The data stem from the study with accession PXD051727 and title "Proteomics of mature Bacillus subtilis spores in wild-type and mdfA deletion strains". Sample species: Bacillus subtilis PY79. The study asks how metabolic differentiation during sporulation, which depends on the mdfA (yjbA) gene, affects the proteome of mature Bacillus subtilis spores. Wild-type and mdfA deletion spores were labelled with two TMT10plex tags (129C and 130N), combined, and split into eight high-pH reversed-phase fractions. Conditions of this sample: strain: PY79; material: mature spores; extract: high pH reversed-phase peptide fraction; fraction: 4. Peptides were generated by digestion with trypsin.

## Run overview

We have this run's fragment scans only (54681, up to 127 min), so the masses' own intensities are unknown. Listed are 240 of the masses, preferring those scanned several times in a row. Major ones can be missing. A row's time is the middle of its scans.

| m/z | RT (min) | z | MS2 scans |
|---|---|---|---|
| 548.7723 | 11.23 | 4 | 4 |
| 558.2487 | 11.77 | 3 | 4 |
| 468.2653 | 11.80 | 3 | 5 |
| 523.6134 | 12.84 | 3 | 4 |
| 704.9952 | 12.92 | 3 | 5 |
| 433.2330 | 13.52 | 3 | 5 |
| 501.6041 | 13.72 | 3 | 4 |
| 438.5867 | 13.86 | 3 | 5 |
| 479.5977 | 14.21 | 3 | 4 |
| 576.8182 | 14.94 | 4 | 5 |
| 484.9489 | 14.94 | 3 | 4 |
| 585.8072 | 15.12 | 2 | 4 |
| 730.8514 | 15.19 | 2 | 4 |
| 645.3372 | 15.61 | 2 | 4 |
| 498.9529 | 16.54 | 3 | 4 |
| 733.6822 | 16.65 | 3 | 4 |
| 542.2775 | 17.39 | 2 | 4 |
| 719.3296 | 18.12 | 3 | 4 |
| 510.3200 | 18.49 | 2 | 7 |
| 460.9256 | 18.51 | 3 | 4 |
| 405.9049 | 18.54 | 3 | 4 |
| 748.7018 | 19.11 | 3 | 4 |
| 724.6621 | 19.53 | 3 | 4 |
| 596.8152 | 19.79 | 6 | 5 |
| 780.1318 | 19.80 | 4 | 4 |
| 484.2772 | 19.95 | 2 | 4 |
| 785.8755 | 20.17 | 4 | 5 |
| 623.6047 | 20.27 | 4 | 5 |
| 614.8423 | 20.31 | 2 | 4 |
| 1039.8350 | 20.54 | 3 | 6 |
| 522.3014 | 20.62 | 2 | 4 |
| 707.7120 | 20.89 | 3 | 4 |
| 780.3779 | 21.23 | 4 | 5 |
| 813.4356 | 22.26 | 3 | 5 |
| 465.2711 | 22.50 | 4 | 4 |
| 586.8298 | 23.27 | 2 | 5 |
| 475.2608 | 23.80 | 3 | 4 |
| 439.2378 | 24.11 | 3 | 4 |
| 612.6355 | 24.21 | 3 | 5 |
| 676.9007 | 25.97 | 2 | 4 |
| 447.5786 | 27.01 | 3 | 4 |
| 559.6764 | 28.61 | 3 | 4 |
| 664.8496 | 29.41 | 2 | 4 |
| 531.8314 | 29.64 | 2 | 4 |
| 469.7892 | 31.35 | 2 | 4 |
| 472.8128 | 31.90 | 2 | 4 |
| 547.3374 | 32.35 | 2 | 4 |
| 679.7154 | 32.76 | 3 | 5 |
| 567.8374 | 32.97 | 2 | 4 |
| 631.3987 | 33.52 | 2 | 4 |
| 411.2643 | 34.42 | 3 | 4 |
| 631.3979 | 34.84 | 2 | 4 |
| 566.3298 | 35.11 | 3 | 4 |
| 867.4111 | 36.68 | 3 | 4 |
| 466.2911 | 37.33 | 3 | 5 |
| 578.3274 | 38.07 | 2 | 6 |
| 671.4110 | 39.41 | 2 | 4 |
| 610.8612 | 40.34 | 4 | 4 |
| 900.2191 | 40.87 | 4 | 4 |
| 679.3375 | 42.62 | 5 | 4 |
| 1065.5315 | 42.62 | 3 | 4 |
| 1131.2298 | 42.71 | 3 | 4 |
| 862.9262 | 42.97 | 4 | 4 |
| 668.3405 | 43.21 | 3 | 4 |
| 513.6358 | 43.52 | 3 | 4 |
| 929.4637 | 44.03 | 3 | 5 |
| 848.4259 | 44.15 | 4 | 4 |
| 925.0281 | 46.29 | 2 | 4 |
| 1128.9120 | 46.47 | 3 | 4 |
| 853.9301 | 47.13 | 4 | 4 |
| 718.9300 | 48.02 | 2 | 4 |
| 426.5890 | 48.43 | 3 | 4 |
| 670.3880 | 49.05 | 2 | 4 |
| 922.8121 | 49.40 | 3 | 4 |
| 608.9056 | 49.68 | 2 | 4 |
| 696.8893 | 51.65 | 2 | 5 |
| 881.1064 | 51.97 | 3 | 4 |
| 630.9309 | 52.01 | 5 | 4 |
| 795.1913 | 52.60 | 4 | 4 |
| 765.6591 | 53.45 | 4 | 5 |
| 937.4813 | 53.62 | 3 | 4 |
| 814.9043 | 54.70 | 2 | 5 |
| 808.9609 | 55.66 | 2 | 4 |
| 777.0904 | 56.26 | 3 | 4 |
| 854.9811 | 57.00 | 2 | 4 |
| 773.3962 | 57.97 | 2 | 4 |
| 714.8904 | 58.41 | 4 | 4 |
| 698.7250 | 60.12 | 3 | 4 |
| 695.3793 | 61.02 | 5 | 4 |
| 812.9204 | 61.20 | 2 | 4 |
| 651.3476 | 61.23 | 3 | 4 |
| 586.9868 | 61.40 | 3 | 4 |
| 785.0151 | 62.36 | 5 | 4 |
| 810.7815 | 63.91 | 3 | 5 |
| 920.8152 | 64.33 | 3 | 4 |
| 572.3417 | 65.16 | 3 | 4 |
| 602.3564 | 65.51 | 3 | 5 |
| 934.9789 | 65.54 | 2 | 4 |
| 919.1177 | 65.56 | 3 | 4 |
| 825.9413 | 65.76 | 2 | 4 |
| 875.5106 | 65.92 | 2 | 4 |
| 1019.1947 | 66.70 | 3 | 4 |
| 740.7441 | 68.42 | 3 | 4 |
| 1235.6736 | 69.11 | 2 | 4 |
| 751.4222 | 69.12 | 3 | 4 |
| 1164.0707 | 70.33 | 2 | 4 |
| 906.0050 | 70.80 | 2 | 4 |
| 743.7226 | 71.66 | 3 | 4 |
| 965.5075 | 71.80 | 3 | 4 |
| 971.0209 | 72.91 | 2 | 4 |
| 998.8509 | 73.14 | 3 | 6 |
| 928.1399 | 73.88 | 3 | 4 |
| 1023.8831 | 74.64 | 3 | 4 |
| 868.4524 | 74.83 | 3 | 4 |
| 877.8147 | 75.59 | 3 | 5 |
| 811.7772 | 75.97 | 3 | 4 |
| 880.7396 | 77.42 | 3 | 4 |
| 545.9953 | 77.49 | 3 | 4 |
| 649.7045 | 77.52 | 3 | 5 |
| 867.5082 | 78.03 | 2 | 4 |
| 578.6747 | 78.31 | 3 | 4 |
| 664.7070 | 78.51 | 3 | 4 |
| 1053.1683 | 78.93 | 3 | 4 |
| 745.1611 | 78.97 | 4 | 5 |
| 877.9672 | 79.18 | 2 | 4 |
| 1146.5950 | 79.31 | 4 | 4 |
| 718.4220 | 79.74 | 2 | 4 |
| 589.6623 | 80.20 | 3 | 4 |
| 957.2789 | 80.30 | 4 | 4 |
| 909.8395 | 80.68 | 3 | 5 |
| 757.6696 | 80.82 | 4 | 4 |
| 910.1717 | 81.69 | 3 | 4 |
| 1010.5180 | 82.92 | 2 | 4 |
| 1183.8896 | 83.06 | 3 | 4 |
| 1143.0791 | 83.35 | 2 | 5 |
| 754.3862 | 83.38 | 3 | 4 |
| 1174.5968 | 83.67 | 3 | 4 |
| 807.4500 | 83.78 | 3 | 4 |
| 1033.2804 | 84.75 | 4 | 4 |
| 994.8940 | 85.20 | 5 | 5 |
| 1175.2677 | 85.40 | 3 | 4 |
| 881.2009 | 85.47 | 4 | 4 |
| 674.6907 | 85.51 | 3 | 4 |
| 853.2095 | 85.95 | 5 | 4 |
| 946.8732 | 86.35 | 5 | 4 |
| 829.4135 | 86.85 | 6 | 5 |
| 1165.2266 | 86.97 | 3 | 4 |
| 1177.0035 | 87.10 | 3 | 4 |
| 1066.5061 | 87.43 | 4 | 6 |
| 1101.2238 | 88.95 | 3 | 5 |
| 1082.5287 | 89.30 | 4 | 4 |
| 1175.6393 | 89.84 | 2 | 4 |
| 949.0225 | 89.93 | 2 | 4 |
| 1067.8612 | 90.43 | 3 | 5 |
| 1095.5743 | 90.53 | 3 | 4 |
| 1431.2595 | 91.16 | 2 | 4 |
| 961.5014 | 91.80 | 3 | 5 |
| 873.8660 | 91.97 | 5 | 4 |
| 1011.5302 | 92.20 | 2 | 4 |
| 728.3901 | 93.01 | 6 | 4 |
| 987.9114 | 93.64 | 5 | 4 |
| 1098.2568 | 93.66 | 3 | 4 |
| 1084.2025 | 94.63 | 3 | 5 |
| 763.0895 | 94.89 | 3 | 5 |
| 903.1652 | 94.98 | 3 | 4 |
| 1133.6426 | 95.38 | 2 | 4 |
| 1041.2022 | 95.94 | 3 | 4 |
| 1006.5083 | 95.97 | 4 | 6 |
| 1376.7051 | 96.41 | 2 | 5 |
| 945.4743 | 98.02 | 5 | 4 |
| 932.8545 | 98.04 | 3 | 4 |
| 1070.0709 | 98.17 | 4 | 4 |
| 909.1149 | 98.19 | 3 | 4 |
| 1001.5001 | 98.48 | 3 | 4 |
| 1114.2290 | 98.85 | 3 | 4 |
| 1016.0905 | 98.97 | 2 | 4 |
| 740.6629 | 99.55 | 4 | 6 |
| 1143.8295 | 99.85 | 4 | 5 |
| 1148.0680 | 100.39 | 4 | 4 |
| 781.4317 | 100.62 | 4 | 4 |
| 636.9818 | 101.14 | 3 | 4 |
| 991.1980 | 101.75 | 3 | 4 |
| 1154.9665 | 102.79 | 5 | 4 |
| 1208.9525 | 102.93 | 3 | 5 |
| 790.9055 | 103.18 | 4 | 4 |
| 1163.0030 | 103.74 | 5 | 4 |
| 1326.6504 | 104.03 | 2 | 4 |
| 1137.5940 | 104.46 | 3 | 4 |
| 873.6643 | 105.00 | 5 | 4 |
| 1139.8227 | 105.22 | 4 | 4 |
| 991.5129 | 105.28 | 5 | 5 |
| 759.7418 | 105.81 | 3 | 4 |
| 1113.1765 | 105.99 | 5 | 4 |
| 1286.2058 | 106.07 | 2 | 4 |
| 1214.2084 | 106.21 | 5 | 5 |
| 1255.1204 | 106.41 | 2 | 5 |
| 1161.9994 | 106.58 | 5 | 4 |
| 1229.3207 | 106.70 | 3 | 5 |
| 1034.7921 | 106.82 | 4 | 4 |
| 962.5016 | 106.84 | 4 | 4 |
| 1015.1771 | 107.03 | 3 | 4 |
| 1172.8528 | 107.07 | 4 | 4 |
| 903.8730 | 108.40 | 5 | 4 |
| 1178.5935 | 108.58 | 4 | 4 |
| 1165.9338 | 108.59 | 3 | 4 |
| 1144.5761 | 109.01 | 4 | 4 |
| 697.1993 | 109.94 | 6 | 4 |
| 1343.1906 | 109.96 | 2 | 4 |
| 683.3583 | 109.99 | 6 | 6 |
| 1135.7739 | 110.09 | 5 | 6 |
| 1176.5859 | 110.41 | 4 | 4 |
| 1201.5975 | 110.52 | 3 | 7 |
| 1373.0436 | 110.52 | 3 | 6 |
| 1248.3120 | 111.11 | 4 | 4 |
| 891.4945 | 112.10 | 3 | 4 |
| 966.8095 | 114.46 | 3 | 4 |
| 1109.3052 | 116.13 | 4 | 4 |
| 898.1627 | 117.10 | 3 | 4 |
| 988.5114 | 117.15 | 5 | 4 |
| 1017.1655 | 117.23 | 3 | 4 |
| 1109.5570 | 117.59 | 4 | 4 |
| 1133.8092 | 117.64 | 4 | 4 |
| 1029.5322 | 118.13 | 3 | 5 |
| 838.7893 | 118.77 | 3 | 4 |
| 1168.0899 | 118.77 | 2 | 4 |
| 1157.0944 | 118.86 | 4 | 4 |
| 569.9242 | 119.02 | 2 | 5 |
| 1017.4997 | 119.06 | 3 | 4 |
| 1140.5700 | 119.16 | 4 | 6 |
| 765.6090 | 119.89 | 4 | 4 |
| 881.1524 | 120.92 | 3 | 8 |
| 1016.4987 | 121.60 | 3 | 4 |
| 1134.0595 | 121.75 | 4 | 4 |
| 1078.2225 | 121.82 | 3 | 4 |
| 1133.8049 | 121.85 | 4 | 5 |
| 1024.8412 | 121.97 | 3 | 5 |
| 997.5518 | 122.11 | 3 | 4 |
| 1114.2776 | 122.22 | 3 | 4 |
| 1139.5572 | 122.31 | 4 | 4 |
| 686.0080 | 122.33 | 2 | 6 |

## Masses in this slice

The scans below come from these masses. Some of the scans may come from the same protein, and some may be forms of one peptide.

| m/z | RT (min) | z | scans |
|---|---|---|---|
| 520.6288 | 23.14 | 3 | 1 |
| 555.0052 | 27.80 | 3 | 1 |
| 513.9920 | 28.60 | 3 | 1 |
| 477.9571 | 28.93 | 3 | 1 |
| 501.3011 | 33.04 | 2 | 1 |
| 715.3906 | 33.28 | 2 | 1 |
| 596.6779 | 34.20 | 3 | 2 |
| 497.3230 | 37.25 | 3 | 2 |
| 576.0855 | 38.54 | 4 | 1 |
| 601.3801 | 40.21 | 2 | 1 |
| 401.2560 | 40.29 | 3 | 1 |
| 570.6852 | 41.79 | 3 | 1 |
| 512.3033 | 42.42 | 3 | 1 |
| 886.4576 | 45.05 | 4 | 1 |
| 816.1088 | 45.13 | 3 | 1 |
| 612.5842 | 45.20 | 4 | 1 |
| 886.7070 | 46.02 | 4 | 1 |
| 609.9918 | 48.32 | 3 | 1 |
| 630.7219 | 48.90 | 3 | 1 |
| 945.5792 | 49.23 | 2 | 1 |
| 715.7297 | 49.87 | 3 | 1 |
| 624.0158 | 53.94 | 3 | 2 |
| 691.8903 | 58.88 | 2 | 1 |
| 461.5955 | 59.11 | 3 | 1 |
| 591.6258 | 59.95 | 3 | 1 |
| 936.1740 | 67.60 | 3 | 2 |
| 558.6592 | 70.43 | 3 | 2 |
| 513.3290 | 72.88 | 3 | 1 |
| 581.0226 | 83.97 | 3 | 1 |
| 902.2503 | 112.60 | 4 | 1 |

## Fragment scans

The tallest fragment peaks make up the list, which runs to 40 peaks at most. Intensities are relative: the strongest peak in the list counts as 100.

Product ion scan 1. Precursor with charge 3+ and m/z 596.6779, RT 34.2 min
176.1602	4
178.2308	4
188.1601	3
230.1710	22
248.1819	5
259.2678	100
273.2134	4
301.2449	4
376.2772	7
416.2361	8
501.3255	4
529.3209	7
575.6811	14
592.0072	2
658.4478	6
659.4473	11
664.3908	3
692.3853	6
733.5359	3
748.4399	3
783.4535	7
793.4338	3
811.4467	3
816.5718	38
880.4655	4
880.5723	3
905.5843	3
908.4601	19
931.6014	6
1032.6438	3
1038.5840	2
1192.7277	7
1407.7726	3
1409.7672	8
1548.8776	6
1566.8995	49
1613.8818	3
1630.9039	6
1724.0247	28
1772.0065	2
Annotated peaks:
m/z 376.2772: y1
m/z 733.5359: y2
m/z 880.5723: y3
m/z 416.2361: b2
m/z 529.3209: b3
m/z 692.3853: b4
m/z 793.4338: b5
m/z 908.4601: b6
m/z 816.5718: y3-CH4SO
m/z 931.6014: y4-CH4SO
m/z 1032.6438: y5-CH4SO
m/z 501.3255: a3
m/z 664.3908: a4
m/z 880.4655: a6
m/z 230.1710: cleaved tag
Plausible peptides:
- (tmt)-GELYTN(deam)M(ox)K(tmt)K(tmt), very likely

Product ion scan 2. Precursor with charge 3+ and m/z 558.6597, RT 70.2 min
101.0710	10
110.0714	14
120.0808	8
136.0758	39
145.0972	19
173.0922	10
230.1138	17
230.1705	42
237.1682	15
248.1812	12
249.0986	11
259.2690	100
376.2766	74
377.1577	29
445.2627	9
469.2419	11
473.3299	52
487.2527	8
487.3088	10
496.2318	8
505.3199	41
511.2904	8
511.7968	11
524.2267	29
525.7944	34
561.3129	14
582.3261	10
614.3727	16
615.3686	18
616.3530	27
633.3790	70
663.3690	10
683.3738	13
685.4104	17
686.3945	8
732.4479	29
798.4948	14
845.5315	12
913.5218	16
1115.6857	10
Annotated peaks:
m/z 376.2766: y1
m/z 505.3199: y2
m/z 633.3790: y3
m/z 732.4479: y4
m/z 845.5315: y5
m/z 173.0922: b2
m/z 230.1138: b3
m/z 487.2527: b6
m/z 487.3088: y2-H2O
m/z 615.3686: y3-H2O
m/z 616.3530: y3-NH3
m/z 469.2419: b6-H2O
m/z 582.3261: b7-H2O
m/z 683.3738: b8-H2O
m/z 145.0972: a2
m/z 101.0710: imm(Q)
m/z 230.1705: cleaved tag
Plausible peptides:
- TAGASVLTQLVQEK(tmt), near certain

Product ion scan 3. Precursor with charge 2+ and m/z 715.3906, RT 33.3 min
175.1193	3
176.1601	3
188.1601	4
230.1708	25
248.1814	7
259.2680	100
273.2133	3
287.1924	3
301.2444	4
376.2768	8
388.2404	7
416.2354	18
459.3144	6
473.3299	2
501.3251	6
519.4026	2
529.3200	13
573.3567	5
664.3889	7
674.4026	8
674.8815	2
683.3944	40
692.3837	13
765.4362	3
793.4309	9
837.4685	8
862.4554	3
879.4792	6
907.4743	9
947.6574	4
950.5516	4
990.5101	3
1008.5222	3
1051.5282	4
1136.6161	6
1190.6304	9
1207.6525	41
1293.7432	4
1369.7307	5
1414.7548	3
Relative to scan 1, this peptide measures about 358.25 Da lighter. The peaks in common include scan 1's b2, b3, b4, b5 and y1.
Annotated peaks:
m/z 376.2768: y1
m/z 287.1924: b1
m/z 416.2354: b2
m/z 529.3200: b3
m/z 692.3837: b4
m/z 793.4309: b5
m/z 907.4743: b6
m/z 459.3144: y2-CH4SO
m/z 573.3567: y3-CH4SO
m/z 674.4026: y4-CH4SO
m/z 837.4685: y5-CH4SO
m/z 950.5516: y6-CH4SO
m/z 990.5101: b7-CH4SO
m/z 388.2404: a2
m/z 501.3251: a3
m/z 664.3889: a4
m/z 765.4362: a5
m/z 879.4792: a6
m/z 683.3944: precursor-CH4SO²⁺
m/z 230.1708: cleaved tag
Plausible peptides:
- (tmt)-GELYTNM(ox)K(tmt), near certain

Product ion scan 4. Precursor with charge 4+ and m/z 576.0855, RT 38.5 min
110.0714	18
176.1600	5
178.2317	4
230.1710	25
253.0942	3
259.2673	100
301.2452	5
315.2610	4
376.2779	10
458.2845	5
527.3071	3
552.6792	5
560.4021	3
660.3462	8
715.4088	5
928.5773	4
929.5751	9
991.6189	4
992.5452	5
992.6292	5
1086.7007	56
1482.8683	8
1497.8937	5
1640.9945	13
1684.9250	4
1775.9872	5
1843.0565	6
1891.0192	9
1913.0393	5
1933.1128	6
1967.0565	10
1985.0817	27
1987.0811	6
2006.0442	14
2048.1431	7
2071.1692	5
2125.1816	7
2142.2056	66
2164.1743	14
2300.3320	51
Annotated peaks:
m/z 376.2779: y1
m/z 991.6189: y4
m/z 1640.9945: y7
m/z 1843.0565: y9
m/z 458.2845: b2
m/z 660.3462: b4
m/z 527.3071: b3-H2O
m/z 315.2610: a1
m/z 2300.3320: precursor
m/z 230.1710: cleaved tag
m/z 992.6292: y4 13C
Plausible peptides:
- (tmt)-LDSDYK(tmt)EK(tmt)EEK(tmt) via the M+1 peak, likely

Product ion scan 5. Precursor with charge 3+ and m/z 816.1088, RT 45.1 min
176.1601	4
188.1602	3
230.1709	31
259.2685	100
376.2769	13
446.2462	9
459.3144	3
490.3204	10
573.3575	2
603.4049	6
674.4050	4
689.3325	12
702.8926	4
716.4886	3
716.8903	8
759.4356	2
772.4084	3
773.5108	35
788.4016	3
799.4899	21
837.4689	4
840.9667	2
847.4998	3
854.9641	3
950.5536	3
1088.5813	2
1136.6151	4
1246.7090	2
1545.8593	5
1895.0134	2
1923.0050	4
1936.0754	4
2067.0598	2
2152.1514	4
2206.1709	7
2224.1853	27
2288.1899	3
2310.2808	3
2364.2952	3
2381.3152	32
Annotated peaks:
m/z 376.2769: y1
m/z 446.2462: b2
m/z 689.3325: b5
m/z 788.4016: b6
m/z 1246.7090: b8
m/z 716.8903: b10²⁺
m/z 1545.8593: b11
m/z 854.9641: b12²⁺
m/z 459.3144: y2-CH4SO
m/z 573.3575: y3-CH4SO
m/z 674.4050: y4-CH4SO
m/z 837.4689: y5-CH4SO
m/z 950.5536: y6-CH4SO
m/z 1136.6151: y8-CH4SO
m/z 230.1709: cleaved tag
Plausible peptides:
- (tmt)-TDAGDVTK(tmt)GELYTNM(ox)K(tmt), very likely

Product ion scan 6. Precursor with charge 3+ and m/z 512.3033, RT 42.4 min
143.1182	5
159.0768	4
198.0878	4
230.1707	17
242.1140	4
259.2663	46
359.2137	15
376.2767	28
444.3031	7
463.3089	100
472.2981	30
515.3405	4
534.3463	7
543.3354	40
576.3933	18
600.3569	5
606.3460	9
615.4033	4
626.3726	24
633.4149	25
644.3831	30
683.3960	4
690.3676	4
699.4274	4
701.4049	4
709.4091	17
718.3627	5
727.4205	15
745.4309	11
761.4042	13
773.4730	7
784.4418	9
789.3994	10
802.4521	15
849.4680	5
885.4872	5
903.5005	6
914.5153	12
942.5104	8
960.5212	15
Annotated peaks: no assignments
Plausible peptides: none found

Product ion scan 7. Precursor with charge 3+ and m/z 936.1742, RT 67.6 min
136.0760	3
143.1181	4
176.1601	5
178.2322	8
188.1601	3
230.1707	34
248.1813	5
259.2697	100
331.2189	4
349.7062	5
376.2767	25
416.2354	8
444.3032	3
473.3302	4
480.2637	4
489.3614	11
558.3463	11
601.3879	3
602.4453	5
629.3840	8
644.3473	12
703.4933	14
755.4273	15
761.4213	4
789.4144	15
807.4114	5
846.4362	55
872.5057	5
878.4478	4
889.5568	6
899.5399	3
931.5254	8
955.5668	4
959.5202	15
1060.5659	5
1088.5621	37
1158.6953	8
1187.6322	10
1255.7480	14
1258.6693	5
Annotated peaks:
m/z 376.2767: y1
m/z 416.2354: b2
m/z 644.3473: b4
m/z 807.4114: b5
m/z 878.4478: b6
m/z 136.0760: imm(Y)
m/z 230.1707: cleaved tag
Plausible peptides:
- (tmt)-ADIDYATSEADTTYGK(tmt)LGVK(tmt) via the M+1 peak, very likely

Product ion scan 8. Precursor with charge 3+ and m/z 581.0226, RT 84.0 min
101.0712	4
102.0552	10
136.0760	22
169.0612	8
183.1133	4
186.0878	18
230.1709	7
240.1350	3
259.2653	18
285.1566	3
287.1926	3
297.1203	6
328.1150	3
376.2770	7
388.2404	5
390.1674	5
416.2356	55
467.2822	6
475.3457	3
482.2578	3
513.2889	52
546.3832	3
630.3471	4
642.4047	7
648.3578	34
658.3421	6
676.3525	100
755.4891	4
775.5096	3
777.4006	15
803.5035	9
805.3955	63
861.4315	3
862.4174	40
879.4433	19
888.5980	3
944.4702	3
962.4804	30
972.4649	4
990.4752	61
Annotated peaks:
m/z 376.2770: y1
m/z 475.3457: y2
m/z 546.3832: y3
m/z 642.4047: b4
m/z 755.4891: b5
m/z 102.0552: imm(E)
m/z 230.1709: cleaved tag
Plausible peptides:
- (tmt)-VELAIPDDLAVK(tmt), toss-up

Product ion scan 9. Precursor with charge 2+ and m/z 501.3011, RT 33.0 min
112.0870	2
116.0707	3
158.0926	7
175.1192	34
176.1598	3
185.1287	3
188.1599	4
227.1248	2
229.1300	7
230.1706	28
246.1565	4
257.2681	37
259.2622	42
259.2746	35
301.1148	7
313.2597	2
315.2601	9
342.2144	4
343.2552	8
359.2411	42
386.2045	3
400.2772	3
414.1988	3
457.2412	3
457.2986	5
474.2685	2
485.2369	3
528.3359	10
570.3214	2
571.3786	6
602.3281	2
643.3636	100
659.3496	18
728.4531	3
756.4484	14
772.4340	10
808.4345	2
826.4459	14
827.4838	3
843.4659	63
Annotated peaks:
m/z 175.1192: y1
m/z 246.1565: y2
m/z 359.2411: y3
m/z 474.2685: y4
m/z 602.3281: y6
m/z 659.3496: y7
m/z 343.2552: b1
m/z 400.2772: b2
m/z 457.2986: b3
m/z 528.3359: b4
m/z 643.3636: b5
m/z 756.4484: b6
m/z 827.4838: b7
m/z 158.0926: y1-NH3
m/z 229.1300: y2-NH3
m/z 342.2144: y3-NH3
m/z 457.2412: y4-NH3
m/z 315.2601: a1
m/z 728.4531: a6
m/z 185.1287: IA internal
m/z 301.1148: GGAD internal
m/z 112.0870: imm(R-NH3)
m/z 230.1706: cleaved tag
Plausible peptides:
- (tmt)-LGGADIAR, near certain

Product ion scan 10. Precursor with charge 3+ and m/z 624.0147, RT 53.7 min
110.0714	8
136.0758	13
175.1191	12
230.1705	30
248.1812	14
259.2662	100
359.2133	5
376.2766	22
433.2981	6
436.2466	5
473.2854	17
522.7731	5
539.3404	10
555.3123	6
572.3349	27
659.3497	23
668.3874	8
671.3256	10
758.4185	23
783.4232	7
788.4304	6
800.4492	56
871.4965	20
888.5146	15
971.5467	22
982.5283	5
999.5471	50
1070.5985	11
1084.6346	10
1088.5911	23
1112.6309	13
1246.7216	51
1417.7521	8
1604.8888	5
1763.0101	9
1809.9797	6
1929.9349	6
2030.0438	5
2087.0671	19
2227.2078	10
Annotated peaks:
m/z 175.1191: y1
m/z 473.2854: y4
m/z 659.3497: y6
m/z 758.4185: y7
m/z 1070.5985: y10
m/z 572.3349: b3
m/z 800.4492: b5
m/z 436.2466: b6²⁺
m/z 999.5471: b7
m/z 1112.6309: b8
m/z 555.3123: b3-NH3
m/z 783.4232: b5-NH3
m/z 982.5283: b7-NH3
m/z 971.5467: a7
m/z 1084.6346: a8
m/z 230.1705: cleaved tag
Plausible peptides:
- (tmt)-RADLDAQLVADNIAR, near certain

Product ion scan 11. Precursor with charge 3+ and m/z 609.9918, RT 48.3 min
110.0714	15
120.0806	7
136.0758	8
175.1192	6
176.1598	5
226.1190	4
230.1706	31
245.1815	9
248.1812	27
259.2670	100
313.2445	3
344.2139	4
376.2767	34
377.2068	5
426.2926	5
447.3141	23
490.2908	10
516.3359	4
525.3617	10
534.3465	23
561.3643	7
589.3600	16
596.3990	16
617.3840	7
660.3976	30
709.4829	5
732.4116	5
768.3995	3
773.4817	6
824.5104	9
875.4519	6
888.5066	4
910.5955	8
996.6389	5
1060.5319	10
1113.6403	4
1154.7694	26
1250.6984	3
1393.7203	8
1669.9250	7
Annotated peaks:
m/z 376.2767: y1
m/z 447.3141: y2
m/z 534.3465: y3
m/z 377.2068: b1
m/z 490.2908: b2
m/z 589.3600: b3
m/z 660.3976: b4
m/z 773.4817: b5
m/z 888.5066: b6
m/z 516.3359: y3-H2O
m/z 617.3840: y4-CH4SO
m/z 732.4116: y5-CH4SO
m/z 426.2926: b2-CH4SO
m/z 525.3617: b3-CH4SO
m/z 596.3990: b4-CH4SO
m/z 709.4829: b5-CH4SO
m/z 824.5104: b6-CH4SO
m/z 561.3643: a3
m/z 230.1706: cleaved tag
Plausible peptides:
- (tmt)-M(ox)LVAIDGSDM(ox)SAK(tmt), near certain

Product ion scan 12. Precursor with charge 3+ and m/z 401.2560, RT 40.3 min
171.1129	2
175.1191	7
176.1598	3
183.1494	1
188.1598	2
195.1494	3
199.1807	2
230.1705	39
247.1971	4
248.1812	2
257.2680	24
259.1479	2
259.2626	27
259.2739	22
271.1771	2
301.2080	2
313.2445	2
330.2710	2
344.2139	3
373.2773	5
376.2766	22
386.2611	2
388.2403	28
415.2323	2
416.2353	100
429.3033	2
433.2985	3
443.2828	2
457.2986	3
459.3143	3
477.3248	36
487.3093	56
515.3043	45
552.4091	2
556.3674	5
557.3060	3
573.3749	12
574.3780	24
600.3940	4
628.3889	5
Annotated peaks:
m/z 376.2766: y1
m/z 477.3248: y2
m/z 574.3780: y3
m/z 416.2353: b2
m/z 515.3043: b3
m/z 628.3889: b4
m/z 459.3143: y2-H2O
m/z 556.3674: y3-H2O
m/z 388.2403: a2
m/z 487.3093: a3
m/z 600.3940: a4
m/z 230.1705: cleaved tag
Plausible peptides:
- (tmt)-GEVLPTK(tmt), near certain

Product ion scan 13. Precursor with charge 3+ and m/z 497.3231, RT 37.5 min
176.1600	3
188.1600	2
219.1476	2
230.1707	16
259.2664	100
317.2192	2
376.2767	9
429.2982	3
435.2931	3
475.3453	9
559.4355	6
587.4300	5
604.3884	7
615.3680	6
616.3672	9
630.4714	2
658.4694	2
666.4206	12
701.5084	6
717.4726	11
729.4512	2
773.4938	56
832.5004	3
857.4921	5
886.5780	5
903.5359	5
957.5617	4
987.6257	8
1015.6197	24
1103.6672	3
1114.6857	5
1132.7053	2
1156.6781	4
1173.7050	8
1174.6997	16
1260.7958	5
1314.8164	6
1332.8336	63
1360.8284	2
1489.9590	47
Annotated peaks:
m/z 376.2767: y1
m/z 475.3453: y2
m/z 604.3884: y3
m/z 717.4726: y4
m/z 832.5004: y5
m/z 903.5359: y6
m/z 587.4300: b1
m/z 658.4694: b2
m/z 773.4938: b3
m/z 886.5780: b4
m/z 1015.6197: b5
m/z 1114.6857: b6
m/z 559.4355: a1
m/z 630.4714: a2
m/z 987.6257: a5
m/z 1489.9590: precursor
m/z 230.1707: cleaved tag
Plausible peptides:
- (tmt)-K(tmt)ADIEVK(tmt), near certain

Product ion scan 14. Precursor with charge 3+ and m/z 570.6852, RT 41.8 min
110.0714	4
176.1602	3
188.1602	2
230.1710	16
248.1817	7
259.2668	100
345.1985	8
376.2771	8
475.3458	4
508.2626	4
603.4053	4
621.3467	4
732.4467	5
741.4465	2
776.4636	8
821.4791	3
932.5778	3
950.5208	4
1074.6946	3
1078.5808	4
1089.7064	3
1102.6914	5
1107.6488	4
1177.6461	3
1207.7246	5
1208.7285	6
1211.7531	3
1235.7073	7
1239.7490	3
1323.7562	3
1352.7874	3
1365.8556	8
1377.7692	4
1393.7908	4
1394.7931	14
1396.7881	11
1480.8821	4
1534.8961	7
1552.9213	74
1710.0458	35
Annotated peaks:
m/z 376.2771: y1
m/z 475.3458: y2
m/z 603.4053: y3
m/z 732.4467: y4
m/z 1089.7064: y5
m/z 1365.8556: y7
m/z 345.1985: b1
m/z 508.2626: b2
m/z 621.3467: b3
m/z 1107.6488: b5
m/z 1235.7073: b6
m/z 1710.0458: precursor
m/z 230.1710: cleaved tag
Plausible peptides:
- (tmt)-DYLK(tmt)EQVK(tmt), very likely

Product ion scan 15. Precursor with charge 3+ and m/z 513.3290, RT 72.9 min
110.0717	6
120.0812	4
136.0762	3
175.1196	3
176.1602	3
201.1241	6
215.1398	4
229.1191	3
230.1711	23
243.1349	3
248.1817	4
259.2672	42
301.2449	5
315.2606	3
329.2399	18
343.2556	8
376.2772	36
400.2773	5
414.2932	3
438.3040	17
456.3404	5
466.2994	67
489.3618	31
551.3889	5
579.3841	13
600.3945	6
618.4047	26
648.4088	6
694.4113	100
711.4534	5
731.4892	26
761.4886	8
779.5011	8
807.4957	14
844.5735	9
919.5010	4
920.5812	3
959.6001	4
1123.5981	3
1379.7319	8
Annotated peaks:
m/z 376.2772: y1
m/z 489.3618: y2
m/z 618.4047: y3
m/z 731.4892: y4
m/z 844.5735: y5
m/z 959.6001: y6
m/z 329.2399: b1
m/z 466.2994: b2
m/z 579.3841: b3
m/z 694.4113: b4
m/z 807.4957: b5
m/z 920.5812: b6
m/z 600.3945: y3-H2O
m/z 301.2449: a1
m/z 438.3040: a2
m/z 551.3889: a3
m/z 779.5011: a5
m/z 201.1241: IN(deam)-CO internal
m/z 215.1398: LE-CO internal
m/z 229.1191: IN(deam) internal
m/z 243.1349: LE internal
m/z 110.0717: imm(H)
m/z 230.1711: cleaved tag
Plausible peptides:
- (tmt)-VHIN(deam)ILEIK(tmt), near certain

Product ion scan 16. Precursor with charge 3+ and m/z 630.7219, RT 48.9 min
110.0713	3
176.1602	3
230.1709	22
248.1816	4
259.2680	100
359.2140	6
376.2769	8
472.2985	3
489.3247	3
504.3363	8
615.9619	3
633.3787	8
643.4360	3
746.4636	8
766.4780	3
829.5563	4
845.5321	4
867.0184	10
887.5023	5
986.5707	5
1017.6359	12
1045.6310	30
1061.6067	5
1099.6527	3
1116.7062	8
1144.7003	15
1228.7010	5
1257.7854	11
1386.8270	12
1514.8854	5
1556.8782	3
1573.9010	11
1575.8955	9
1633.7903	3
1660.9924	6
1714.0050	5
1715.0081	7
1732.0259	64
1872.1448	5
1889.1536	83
Annotated peaks:
m/z 376.2769: y1
m/z 504.3363: y2
m/z 633.3787: y3
m/z 746.4636: y4
m/z 845.5321: y5
m/z 1061.6067: y7
m/z 766.4780: y9²⁺
m/z 359.2140: b1
m/z 472.2985: b2
m/z 829.5563: b3
m/z 1045.6310: b5
m/z 1144.7003: b6
m/z 1257.7854: b7
m/z 1386.8270: b8
m/z 1514.8854: b9
m/z 1017.6359: a5
m/z 1116.7062: a6
m/z 230.1709: cleaved tag
Plausible peptides:
- (tmt)-ELK(tmt)SEVLEQK(tmt), near certain

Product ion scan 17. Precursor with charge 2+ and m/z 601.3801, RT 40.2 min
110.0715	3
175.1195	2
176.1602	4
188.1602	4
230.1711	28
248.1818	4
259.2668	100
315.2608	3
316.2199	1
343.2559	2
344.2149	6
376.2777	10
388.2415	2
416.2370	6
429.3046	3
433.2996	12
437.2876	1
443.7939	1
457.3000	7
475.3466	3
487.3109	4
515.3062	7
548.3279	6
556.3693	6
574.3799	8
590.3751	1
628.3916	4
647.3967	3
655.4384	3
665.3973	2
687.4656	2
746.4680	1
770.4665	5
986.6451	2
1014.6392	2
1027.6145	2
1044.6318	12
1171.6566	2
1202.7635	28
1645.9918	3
Same neutral mass as scan 12, in a different charge state and at about the same time. The peaks in common include that scan's b2, b3, b4, y1 and y3.
Annotated peaks:
m/z 376.2777: y1
m/z 574.3799: y3
m/z 687.4656: y4
m/z 416.2370: b2
m/z 515.3062: b3
m/z 628.3916: b4
m/z 556.3693: y3-H2O
m/z 388.2415: a2
m/z 487.3109: a3
m/z 230.1711: cleaved tag
Plausible peptides:
- (tmt)-GEVLPTK(tmt), near certain

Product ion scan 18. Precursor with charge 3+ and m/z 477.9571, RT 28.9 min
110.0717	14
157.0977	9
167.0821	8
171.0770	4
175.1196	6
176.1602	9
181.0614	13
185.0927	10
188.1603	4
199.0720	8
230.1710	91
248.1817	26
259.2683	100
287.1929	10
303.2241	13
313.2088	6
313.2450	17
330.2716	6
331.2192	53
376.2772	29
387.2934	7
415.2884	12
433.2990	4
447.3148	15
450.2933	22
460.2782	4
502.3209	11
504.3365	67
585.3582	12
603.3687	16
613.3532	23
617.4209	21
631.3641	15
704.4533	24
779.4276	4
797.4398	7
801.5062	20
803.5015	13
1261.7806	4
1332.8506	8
Annotated peaks:
m/z 376.2772: y1
m/z 447.3148: y2
m/z 504.3365: y3
m/z 617.4209: y4
m/z 704.4533: y5
m/z 801.5062: y6
m/z 631.3641: b4
m/z 199.0720: b2-H2O
m/z 613.3532: b4-H2O
m/z 797.4398: b6-H2O
m/z 603.3687: a4
m/z 502.3209: SGK(tmt) internal
m/z 230.1710: cleaved tag
Plausible peptides:
- ESGK(tmt)PSLGAK(tmt), near certain

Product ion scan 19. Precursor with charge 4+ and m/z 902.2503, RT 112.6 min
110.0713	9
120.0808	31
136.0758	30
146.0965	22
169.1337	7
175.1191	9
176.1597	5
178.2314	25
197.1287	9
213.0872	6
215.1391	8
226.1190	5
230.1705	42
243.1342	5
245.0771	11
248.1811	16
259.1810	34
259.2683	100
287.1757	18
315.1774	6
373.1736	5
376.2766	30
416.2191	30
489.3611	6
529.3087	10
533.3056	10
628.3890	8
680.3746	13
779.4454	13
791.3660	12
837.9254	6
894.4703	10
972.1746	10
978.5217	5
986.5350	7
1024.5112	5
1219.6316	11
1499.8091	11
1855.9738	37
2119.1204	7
Annotated peaks:
m/z 376.2766: y1
m/z 529.3087: b3
m/z 628.3890: b4
m/z 986.5350: b8-H2O
m/z 110.0713: imm(H)
m/z 120.0808: imm(F)
m/z 136.0758: imm(Y)
m/z 230.1705: cleaved tag
Plausible peptides:
- (tmt)-EAVVTTSSLTGIVYVPEHFIDEIRNEVK(tmt) via the M+2 peak, toss-up
- (tmt)-EAVVTTSSLTGIVYVPEHFIDEIRN(deam)EVK(tmt) via the M+1 peak, long shot
The extra dalton could be deamidation or an isotope peak.

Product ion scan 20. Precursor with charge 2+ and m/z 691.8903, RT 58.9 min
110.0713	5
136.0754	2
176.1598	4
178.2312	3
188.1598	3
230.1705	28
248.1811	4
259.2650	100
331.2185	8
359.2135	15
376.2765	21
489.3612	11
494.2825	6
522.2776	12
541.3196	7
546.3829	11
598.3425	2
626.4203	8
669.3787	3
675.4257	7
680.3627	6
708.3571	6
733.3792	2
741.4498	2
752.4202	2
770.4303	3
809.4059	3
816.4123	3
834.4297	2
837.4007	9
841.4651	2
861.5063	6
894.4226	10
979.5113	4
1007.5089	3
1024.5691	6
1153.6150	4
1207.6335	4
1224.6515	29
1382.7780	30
Annotated peaks:
m/z 376.2765: y1
m/z 489.3612: y2
m/z 546.3829: y3
m/z 675.4257: y4
m/z 861.5063: y5
m/z 1024.5691: y6
m/z 359.2135: b1
m/z 522.2776: b2
m/z 708.3571: b3
m/z 837.4007: b4
m/z 894.4226: b5
m/z 1007.5089: b6
m/z 331.2185: a1
m/z 494.2825: a2
m/z 680.3627: a3
m/z 809.4059: a4
m/z 979.5113: a6
m/z 1382.7780: precursor
m/z 136.0754: imm(Y)
m/z 230.1705: cleaved tag
Plausible peptides:
- (tmt)-EYWEGLK(tmt), near certain

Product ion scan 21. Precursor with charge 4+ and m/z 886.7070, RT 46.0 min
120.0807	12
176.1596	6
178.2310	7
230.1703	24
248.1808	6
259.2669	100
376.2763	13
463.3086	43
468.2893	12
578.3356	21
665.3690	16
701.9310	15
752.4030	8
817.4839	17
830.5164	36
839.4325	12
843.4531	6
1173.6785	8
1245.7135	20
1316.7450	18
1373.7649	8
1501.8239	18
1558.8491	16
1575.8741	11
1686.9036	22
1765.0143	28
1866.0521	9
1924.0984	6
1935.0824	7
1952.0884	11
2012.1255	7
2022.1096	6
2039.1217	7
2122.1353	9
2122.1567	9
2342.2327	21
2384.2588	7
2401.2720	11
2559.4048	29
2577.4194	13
Annotated peaks:
m/z 376.2763: y1
m/z 463.3086: y2
m/z 578.3356: y3
m/z 665.3690: y4
m/z 752.4030: y5
m/z 839.4325: y6
m/z 817.4839: b3
m/z 701.9310: b6²⁺
m/z 468.2893: b6³⁺
m/z 1765.0143: b9
m/z 1866.0521: b10
m/z 2342.2327: b15
m/z 1935.0824: b11-H2O
m/z 2022.1096: b12-H2O
m/z 120.0807: imm(F)
m/z 230.1703: cleaved tag
Plausible peptides:
- (tmt)-DK(tmt)DLK(tmt)DTFNTSSTSNSTSSSSSN(deam)SK(tmt) via the M+1 peak, likely
- (tmt)-DK(tmt)DLK(tmt)DTFNTSSTSN(deam)STSSSSSN(deam)SK(tmt), long shot
The extra dalton could be deamidation or an isotope peak.

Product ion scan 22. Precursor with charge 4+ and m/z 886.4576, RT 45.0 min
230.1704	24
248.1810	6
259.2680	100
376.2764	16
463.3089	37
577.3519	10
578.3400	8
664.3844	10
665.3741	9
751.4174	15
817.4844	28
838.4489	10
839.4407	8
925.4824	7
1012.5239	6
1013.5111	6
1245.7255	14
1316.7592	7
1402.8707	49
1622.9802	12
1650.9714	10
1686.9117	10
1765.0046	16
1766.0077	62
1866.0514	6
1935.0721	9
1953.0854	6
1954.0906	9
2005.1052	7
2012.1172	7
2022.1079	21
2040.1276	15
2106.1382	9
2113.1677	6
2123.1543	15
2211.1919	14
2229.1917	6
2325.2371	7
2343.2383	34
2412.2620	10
Annotated peaks:
m/z 376.2764: y1
m/z 463.3089: y2
m/z 577.3519: y3
m/z 664.3844: y4
m/z 751.4174: y5
m/z 838.4489: y6
m/z 925.4824: y7
m/z 817.4844: b3
m/z 1650.9714: b8
m/z 1765.0046: b9
m/z 1866.0514: b10
m/z 1953.0854: b11
m/z 2040.1276: b12
m/z 2343.2383: b15
m/z 1935.0721: b11-H2O
m/z 2022.1079: b12-H2O
m/z 2123.1543: b13-H2O
m/z 2211.1919: b14-NH3
m/z 2325.2371: b15-H2O
m/z 2412.2620: b16-H2O
m/z 1622.9802: a8
m/z 230.1704: cleaved tag
m/z 1954.0906: b11 13C
Plausible peptides:
- (tmt)-DK(tmt)DLK(tmt)DTFNTSSTSN(deam)STSSSSSNSK(tmt), likely
- (tmt)-DK(tmt)DLK(tmt)DTFNTSSTSNSTSSSSSNSK(tmt) via the M+1 peak, long shot
- (tmt)-DK(tmt)DLK(tmt)DTFN(deam)TSSTSNSTSSSSSNSK(tmt), long shot

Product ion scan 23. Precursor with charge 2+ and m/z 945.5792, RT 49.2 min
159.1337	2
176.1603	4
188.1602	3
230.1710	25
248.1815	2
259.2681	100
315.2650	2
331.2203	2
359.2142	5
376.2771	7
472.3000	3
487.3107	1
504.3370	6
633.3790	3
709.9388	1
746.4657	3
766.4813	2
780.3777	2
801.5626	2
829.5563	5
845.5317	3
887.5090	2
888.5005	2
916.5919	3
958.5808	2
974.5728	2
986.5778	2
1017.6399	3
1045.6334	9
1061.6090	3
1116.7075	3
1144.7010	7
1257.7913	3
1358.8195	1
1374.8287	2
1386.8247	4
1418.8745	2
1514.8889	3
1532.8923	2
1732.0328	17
Same neutral mass as scan 16, in a different charge state and at about the same time. Recurring here: that scan's b9, y1, y2, y3, y4, y5, y7 and y9²⁺.
Annotated peaks:
m/z 376.2771: y1
m/z 504.3370: y2
m/z 633.3790: y3
m/z 746.4657: y4
m/z 845.5317: y5
m/z 974.5728: y6
m/z 1061.6090: y7
m/z 1418.8745: y8
m/z 709.9388: y8²⁺
m/z 766.4813: y9²⁺
m/z 359.2142: b1
m/z 472.3000: b2
m/z 829.5563: b3
m/z 916.5919: b4
m/z 1045.6334: b5
m/z 1144.7010: b6
m/z 1257.7913: b7
m/z 1386.8247: b8
m/z 1514.8889: b9
m/z 487.3107: y2-NH3
m/z 331.2203: a1
m/z 801.5626: a3
m/z 1017.6399: a5
m/z 1116.7075: a6
m/z 230.1710: cleaved tag
Plausible peptides:
- (tmt)-ELK(tmt)SEVLEQK(tmt), near certain

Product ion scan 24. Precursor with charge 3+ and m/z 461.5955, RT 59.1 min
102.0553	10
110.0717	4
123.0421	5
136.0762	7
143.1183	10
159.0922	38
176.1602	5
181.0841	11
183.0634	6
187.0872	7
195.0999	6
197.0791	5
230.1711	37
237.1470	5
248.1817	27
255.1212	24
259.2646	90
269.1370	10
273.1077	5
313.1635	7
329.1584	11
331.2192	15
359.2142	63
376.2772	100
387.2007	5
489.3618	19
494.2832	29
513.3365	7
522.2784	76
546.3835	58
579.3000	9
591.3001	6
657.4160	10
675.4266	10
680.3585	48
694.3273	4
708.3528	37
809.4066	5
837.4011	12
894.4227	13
The same neutral mass as scan 20, in a different charge state and at about the same time. Shared peaks include that scan's b2, b3, b4, b5, y1, y2, y3 and y4.
Annotated peaks:
m/z 376.2772: y1
m/z 489.3618: y2
m/z 546.3835: y3
m/z 675.4266: y4
m/z 359.2142: b1
m/z 522.2784: b2
m/z 708.3528: b3
m/z 837.4011: b4
m/z 894.4227: b5
m/z 657.4160: y4-H2O
m/z 331.2192: a1
m/z 494.2832: a2
m/z 680.3585: a3
m/z 809.4066: a4
m/z 102.0553: imm(E)
m/z 136.0762: imm(Y)
m/z 159.0922: imm(W)
m/z 230.1711: cleaved tag
Plausible peptides:
- (tmt)-EYWEGLK(tmt), near certain

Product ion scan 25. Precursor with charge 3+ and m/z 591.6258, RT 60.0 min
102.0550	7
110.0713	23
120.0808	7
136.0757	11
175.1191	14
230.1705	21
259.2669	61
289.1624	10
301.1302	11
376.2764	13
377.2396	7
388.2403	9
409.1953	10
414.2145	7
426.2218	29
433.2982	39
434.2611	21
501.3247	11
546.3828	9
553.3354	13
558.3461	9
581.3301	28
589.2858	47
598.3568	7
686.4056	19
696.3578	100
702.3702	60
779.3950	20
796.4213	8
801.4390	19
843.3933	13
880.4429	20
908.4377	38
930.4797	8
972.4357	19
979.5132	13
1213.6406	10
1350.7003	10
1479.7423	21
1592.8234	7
Annotated peaks:
m/z 175.1191: y1
m/z 289.1624: y2
m/z 426.2218: y3
m/z 589.2858: y4
m/z 702.3702: y5
m/z 801.4390: y6
m/z 930.4797: y7
m/z 377.2396: b1
m/z 434.2611: b2
m/z 581.3301: b3
m/z 696.3578: b4
m/z 843.3933: b5
m/z 972.4357: b6
m/z 409.1953: y3-NH3
m/z 779.3950: b5-CH4SO
m/z 908.4377: b6-CH4SO
m/z 553.3354: a3
m/z 301.1302: YH internal
m/z 414.2145: LYH internal
m/z 102.0550: imm(E)
m/z 110.0713: imm(H)
m/z 120.0808: imm(F)
m/z 136.0757: imm(Y)
m/z 230.1705: cleaved tag
Plausible peptides:
- (tmt)-FGFDM(ox)EVLYHNR, near certain

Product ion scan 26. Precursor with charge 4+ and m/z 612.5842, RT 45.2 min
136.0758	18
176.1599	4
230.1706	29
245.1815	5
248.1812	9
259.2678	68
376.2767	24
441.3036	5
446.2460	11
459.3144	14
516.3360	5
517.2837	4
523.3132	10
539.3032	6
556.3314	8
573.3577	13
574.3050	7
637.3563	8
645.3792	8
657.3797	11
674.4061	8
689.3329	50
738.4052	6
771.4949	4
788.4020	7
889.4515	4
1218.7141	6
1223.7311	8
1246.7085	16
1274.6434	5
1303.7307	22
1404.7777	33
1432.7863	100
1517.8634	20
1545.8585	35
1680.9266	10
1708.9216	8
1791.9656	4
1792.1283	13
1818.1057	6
Annotated peaks:
m/z 376.2767: y1
m/z 523.3132: y2
m/z 637.3563: y3
m/z 738.4052: y4
m/z 446.2460: b2
m/z 517.2837: b3
m/z 574.3050: b4
m/z 689.3329: b5
m/z 788.4020: b6
m/z 889.4515: b7
m/z 1246.7085: b8
m/z 1303.7307: b9
m/z 1432.7863: b10
m/z 1545.8585: b11
m/z 1708.9216: b12
m/z 459.3144: y2-CH4SO
m/z 573.3577: y3-CH4SO
m/z 674.4061: y4-CH4SO
m/z 1791.9656: b13-H2O
m/z 1218.7141: a8
m/z 1404.7777: a10
m/z 1517.8634: a11
m/z 1680.9266: a12
m/z 516.3360: TK(tmt)G internal
m/z 645.3792: TK(tmt)GE internal
m/z 136.0758: imm(Y)
m/z 230.1706: cleaved tag
Plausible peptides:
- (tmt)-TDAGDVTK(tmt)GELYTNM(ox)K(tmt) via the M+1 peak, near certain

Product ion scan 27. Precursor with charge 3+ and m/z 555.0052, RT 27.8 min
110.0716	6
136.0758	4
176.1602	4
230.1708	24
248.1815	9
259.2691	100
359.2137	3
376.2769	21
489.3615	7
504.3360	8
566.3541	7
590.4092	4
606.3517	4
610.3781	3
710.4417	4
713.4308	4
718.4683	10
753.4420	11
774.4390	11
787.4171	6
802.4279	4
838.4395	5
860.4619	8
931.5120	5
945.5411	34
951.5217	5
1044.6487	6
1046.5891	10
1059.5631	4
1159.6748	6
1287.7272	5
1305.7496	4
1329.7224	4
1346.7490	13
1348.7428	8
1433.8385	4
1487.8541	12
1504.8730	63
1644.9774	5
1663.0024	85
Annotated peaks:
m/z 376.2769: y1
m/z 504.3360: y2
m/z 718.4683: y4
m/z 359.2137: b1
m/z 945.5411: b4
m/z 1046.5891: b5
m/z 1159.6748: b6
m/z 1287.7272: b7
m/z 1663.0024: precursor
m/z 230.1708: cleaved tag
Plausible peptides:
- (tmt)-EK(tmt)NDTIQK(tmt), near certain

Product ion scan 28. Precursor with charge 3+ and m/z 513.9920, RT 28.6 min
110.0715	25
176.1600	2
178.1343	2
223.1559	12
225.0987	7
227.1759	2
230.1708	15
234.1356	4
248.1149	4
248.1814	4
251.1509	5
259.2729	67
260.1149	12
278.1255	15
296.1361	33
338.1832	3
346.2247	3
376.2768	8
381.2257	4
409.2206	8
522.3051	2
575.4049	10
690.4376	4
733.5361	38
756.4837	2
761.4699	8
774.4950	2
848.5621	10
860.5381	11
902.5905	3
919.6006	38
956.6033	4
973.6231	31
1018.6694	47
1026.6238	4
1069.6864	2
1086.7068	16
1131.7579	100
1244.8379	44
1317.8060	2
Annotated peaks:
m/z 376.2768: y1
m/z 733.5361: y2
m/z 848.5621: y3
m/z 919.6006: y4
m/z 1018.6694: y5
m/z 1131.7579: y6
m/z 1244.8379: y7
m/z 296.1361: b3
m/z 409.2206: b4
m/z 522.3051: b5
m/z 278.1255: b3-H2O
m/z 381.2257: a4
m/z 223.1559: HI-CO internal
m/z 225.0987: SH internal
m/z 227.1759: IL internal
m/z 251.1509: HI internal
m/z 338.1832: SHI internal
m/z 110.0715: imm(H)
m/z 230.1708: cleaved tag
Plausible peptides:
- ASHILVADK(tmt)K(tmt), near certain

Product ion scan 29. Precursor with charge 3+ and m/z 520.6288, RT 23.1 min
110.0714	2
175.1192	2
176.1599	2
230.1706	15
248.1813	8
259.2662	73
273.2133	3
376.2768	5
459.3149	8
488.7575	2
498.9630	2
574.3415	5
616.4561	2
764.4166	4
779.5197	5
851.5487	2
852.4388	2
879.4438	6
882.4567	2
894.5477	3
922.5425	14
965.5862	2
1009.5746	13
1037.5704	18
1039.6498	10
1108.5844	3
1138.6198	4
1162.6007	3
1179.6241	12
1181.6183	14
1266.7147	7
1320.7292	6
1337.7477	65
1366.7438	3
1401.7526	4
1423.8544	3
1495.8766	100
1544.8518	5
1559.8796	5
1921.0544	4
Annotated peaks:
m/z 376.2768: y1
m/z 922.5425: b4
m/z 1037.5704: b5
m/z 459.3149: y2-CH4SO
m/z 574.3415: y3-CH4SO
m/z 616.4561: a2
m/z 779.5197: a3
m/z 894.5477: a4
m/z 1009.5746: a5
m/z 1559.8796: precursor
m/z 230.1706: cleaved tag
Plausible peptides:
- (tmt)-GK(tmt)YDDM(ox)K(tmt), very likely

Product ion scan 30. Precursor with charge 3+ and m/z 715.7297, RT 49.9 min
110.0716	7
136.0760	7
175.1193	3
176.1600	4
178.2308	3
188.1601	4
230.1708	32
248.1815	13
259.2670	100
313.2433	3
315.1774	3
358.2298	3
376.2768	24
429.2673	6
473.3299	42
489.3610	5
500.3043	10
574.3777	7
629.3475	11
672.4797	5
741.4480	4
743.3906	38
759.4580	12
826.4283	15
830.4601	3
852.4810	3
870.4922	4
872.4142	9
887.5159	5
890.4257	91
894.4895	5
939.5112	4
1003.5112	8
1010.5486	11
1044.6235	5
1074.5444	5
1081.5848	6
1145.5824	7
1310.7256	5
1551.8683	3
Annotated peaks:
m/z 376.2768: y1
m/z 473.3299: y2
m/z 574.3777: y3
m/z 759.4580: y5
m/z 887.5159: y6
m/z 894.4895: y15²⁺
m/z 358.2298: b1
m/z 429.2673: b2
m/z 500.3043: b3
m/z 629.3475: b4
m/z 743.3906: b5
m/z 890.4257: b6
m/z 1003.5112: b7
m/z 1074.5444: b8
m/z 1145.5824: b9
m/z 741.4480: y5-H2O
m/z 870.4922: y6-NH3
m/z 826.4283: b6-CH4SO
m/z 872.4142: b6-H2O
m/z 939.5112: b7-CH4SO
m/z 1010.5486: b8-CH4SO
m/z 1081.5848: b9-CH4SO
m/z 230.1708: cleaved tag
Plausible peptides:
- (tmt)-QAAENM(ox)LAAIQGQTPK(tmt), toss-up
- (tmt)-QAAENM(ox)IAAIQGQTPK(tmt), toss-up
The sequence fits with Ile and with Leu.

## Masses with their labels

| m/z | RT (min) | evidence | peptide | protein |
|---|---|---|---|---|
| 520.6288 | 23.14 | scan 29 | (tmt)-GK(tmt)YDDM(ox)K(tmt) | prsA |
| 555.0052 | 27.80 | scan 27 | (tmt)-EK(tmt)NDTIQK(tmt) | yvlB |
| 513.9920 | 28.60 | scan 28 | ASHILVADK(tmt)K(tmt) | prsA |
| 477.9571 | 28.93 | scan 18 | ESGK(tmt)PSLGAK(tmt) | yvlB |
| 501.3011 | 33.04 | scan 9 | (tmt)-LGGADIAR | rpsC |
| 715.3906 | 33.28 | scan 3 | (tmt)-GELYTNM(ox)K(tmt) | prsA |
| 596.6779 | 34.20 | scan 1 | (tmt)-GELYTN(deam)M(ox)K(tmt)K(tmt) | prsA |
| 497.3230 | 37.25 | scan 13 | (tmt)-K(tmt)ADIEVK(tmt) | prsA |
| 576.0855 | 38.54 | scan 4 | (tmt)-LDSDYK(tmt)EK(tmt)EEK(tmt) via the M+1 peak (uncertain) | yvlB, if the peptide is right |
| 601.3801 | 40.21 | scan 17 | (tmt)-GEVLPTK(tmt) | rpsC |
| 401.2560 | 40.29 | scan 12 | (tmt)-GEVLPTK(tmt) | rpsC |
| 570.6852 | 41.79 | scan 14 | (tmt)-DYLK(tmt)EQVK(tmt) | prsA |
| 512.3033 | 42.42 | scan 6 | unassigned | - |
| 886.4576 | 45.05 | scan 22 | (tmt)-DK(tmt)DLK(tmt)DTFNTSSTSN(deam)STSSSSSNSK(tmt) (modification uncertain) | prsA |
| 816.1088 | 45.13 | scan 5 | (tmt)-TDAGDVTK(tmt)GELYTNM(ox)K(tmt) | prsA |
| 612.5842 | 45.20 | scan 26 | (tmt)-TDAGDVTK(tmt)GELYTNM(ox)K(tmt) via the M+1 peak | prsA |
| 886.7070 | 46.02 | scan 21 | (tmt)-DK(tmt)DLK(tmt)DTFNTSSTSNSTSSSSSN(deam)SK(tmt) via the M+1 peak (uncertain) | prsA |
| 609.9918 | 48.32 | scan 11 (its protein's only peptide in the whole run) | (tmt)-M(ox)LVAIDGSDM(ox)SAK(tmt) | yxiE (rests on one peptide) |
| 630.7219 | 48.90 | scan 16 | (tmt)-ELK(tmt)SEVLEQK(tmt) | prsA |
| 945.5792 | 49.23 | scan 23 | (tmt)-ELK(tmt)SEVLEQK(tmt) | prsA |
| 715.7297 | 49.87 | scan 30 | (tmt)-QAAENM(ox)LAAIQGQTPK(tmt) (I or L uncertain) | yvcT |
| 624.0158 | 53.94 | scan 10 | (tmt)-RADLDAQLVADNIAR | rpsC |
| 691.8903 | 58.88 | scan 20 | (tmt)-EYWEGLK(tmt) | prsA |
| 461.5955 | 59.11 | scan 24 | (tmt)-EYWEGLK(tmt) | prsA |
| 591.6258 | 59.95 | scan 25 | (tmt)-FGFDM(ox)EVLYHNR | yvcT |
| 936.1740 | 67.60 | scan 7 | (tmt)-ADIDYATSEADTTYGK(tmt)LGVK(tmt) via the M+1 peak | rpsC |
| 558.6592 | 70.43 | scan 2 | TAGASVLTQLVQEK(tmt) | prsA |
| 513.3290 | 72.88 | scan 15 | (tmt)-VHIN(deam)ILEIK(tmt) | rpsC |
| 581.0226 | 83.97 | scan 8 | (tmt)-VELAIPDDLAVK(tmt) (uncertain) | yvlB, if the peptide is right |
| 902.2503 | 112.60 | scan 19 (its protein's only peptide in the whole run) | (tmt)-EAVVTTSSLTGIVYVPEHFIDEIRNEVK(tmt) via the M+2 peak (only a guess) | yxiE, if the peptide is right (rests on one peptide) |

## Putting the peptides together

- Scans 1, 2, 3, 5, 13, 14, 16, 20, 21, 22, 23, 24, 26, 28 and 29: 11 peptides of Foldase protein PrsA (prsA, P24327). These scans cover residues 31-61, 99-106, 128-134, 139-148, 227-233, 235-244 and 261-292 of its 292 residues.
- Scans 7, 9, 10, 12, 15 and 17: 5 peptides of Small ribosomal subunit protein uS3 (rpsC, P21465). These scans cover residues 98-121, 156-163, 179-198 and 204-210 of its 218 residues.
- Scans 18 and 27: 2 peptides of Uncharacterized protein YvlB (yvlB, O34628). These scans cover residues 60-69 and 326-333 of its 365 residues. Scans 4 and 8 may belong here too.
- Scans 25 and 30: 2 peptides of Probable 2-ketogluconate reductase (yvcT, O32264). These scans cover residues 169-180 and 303-318 of its 325 residues.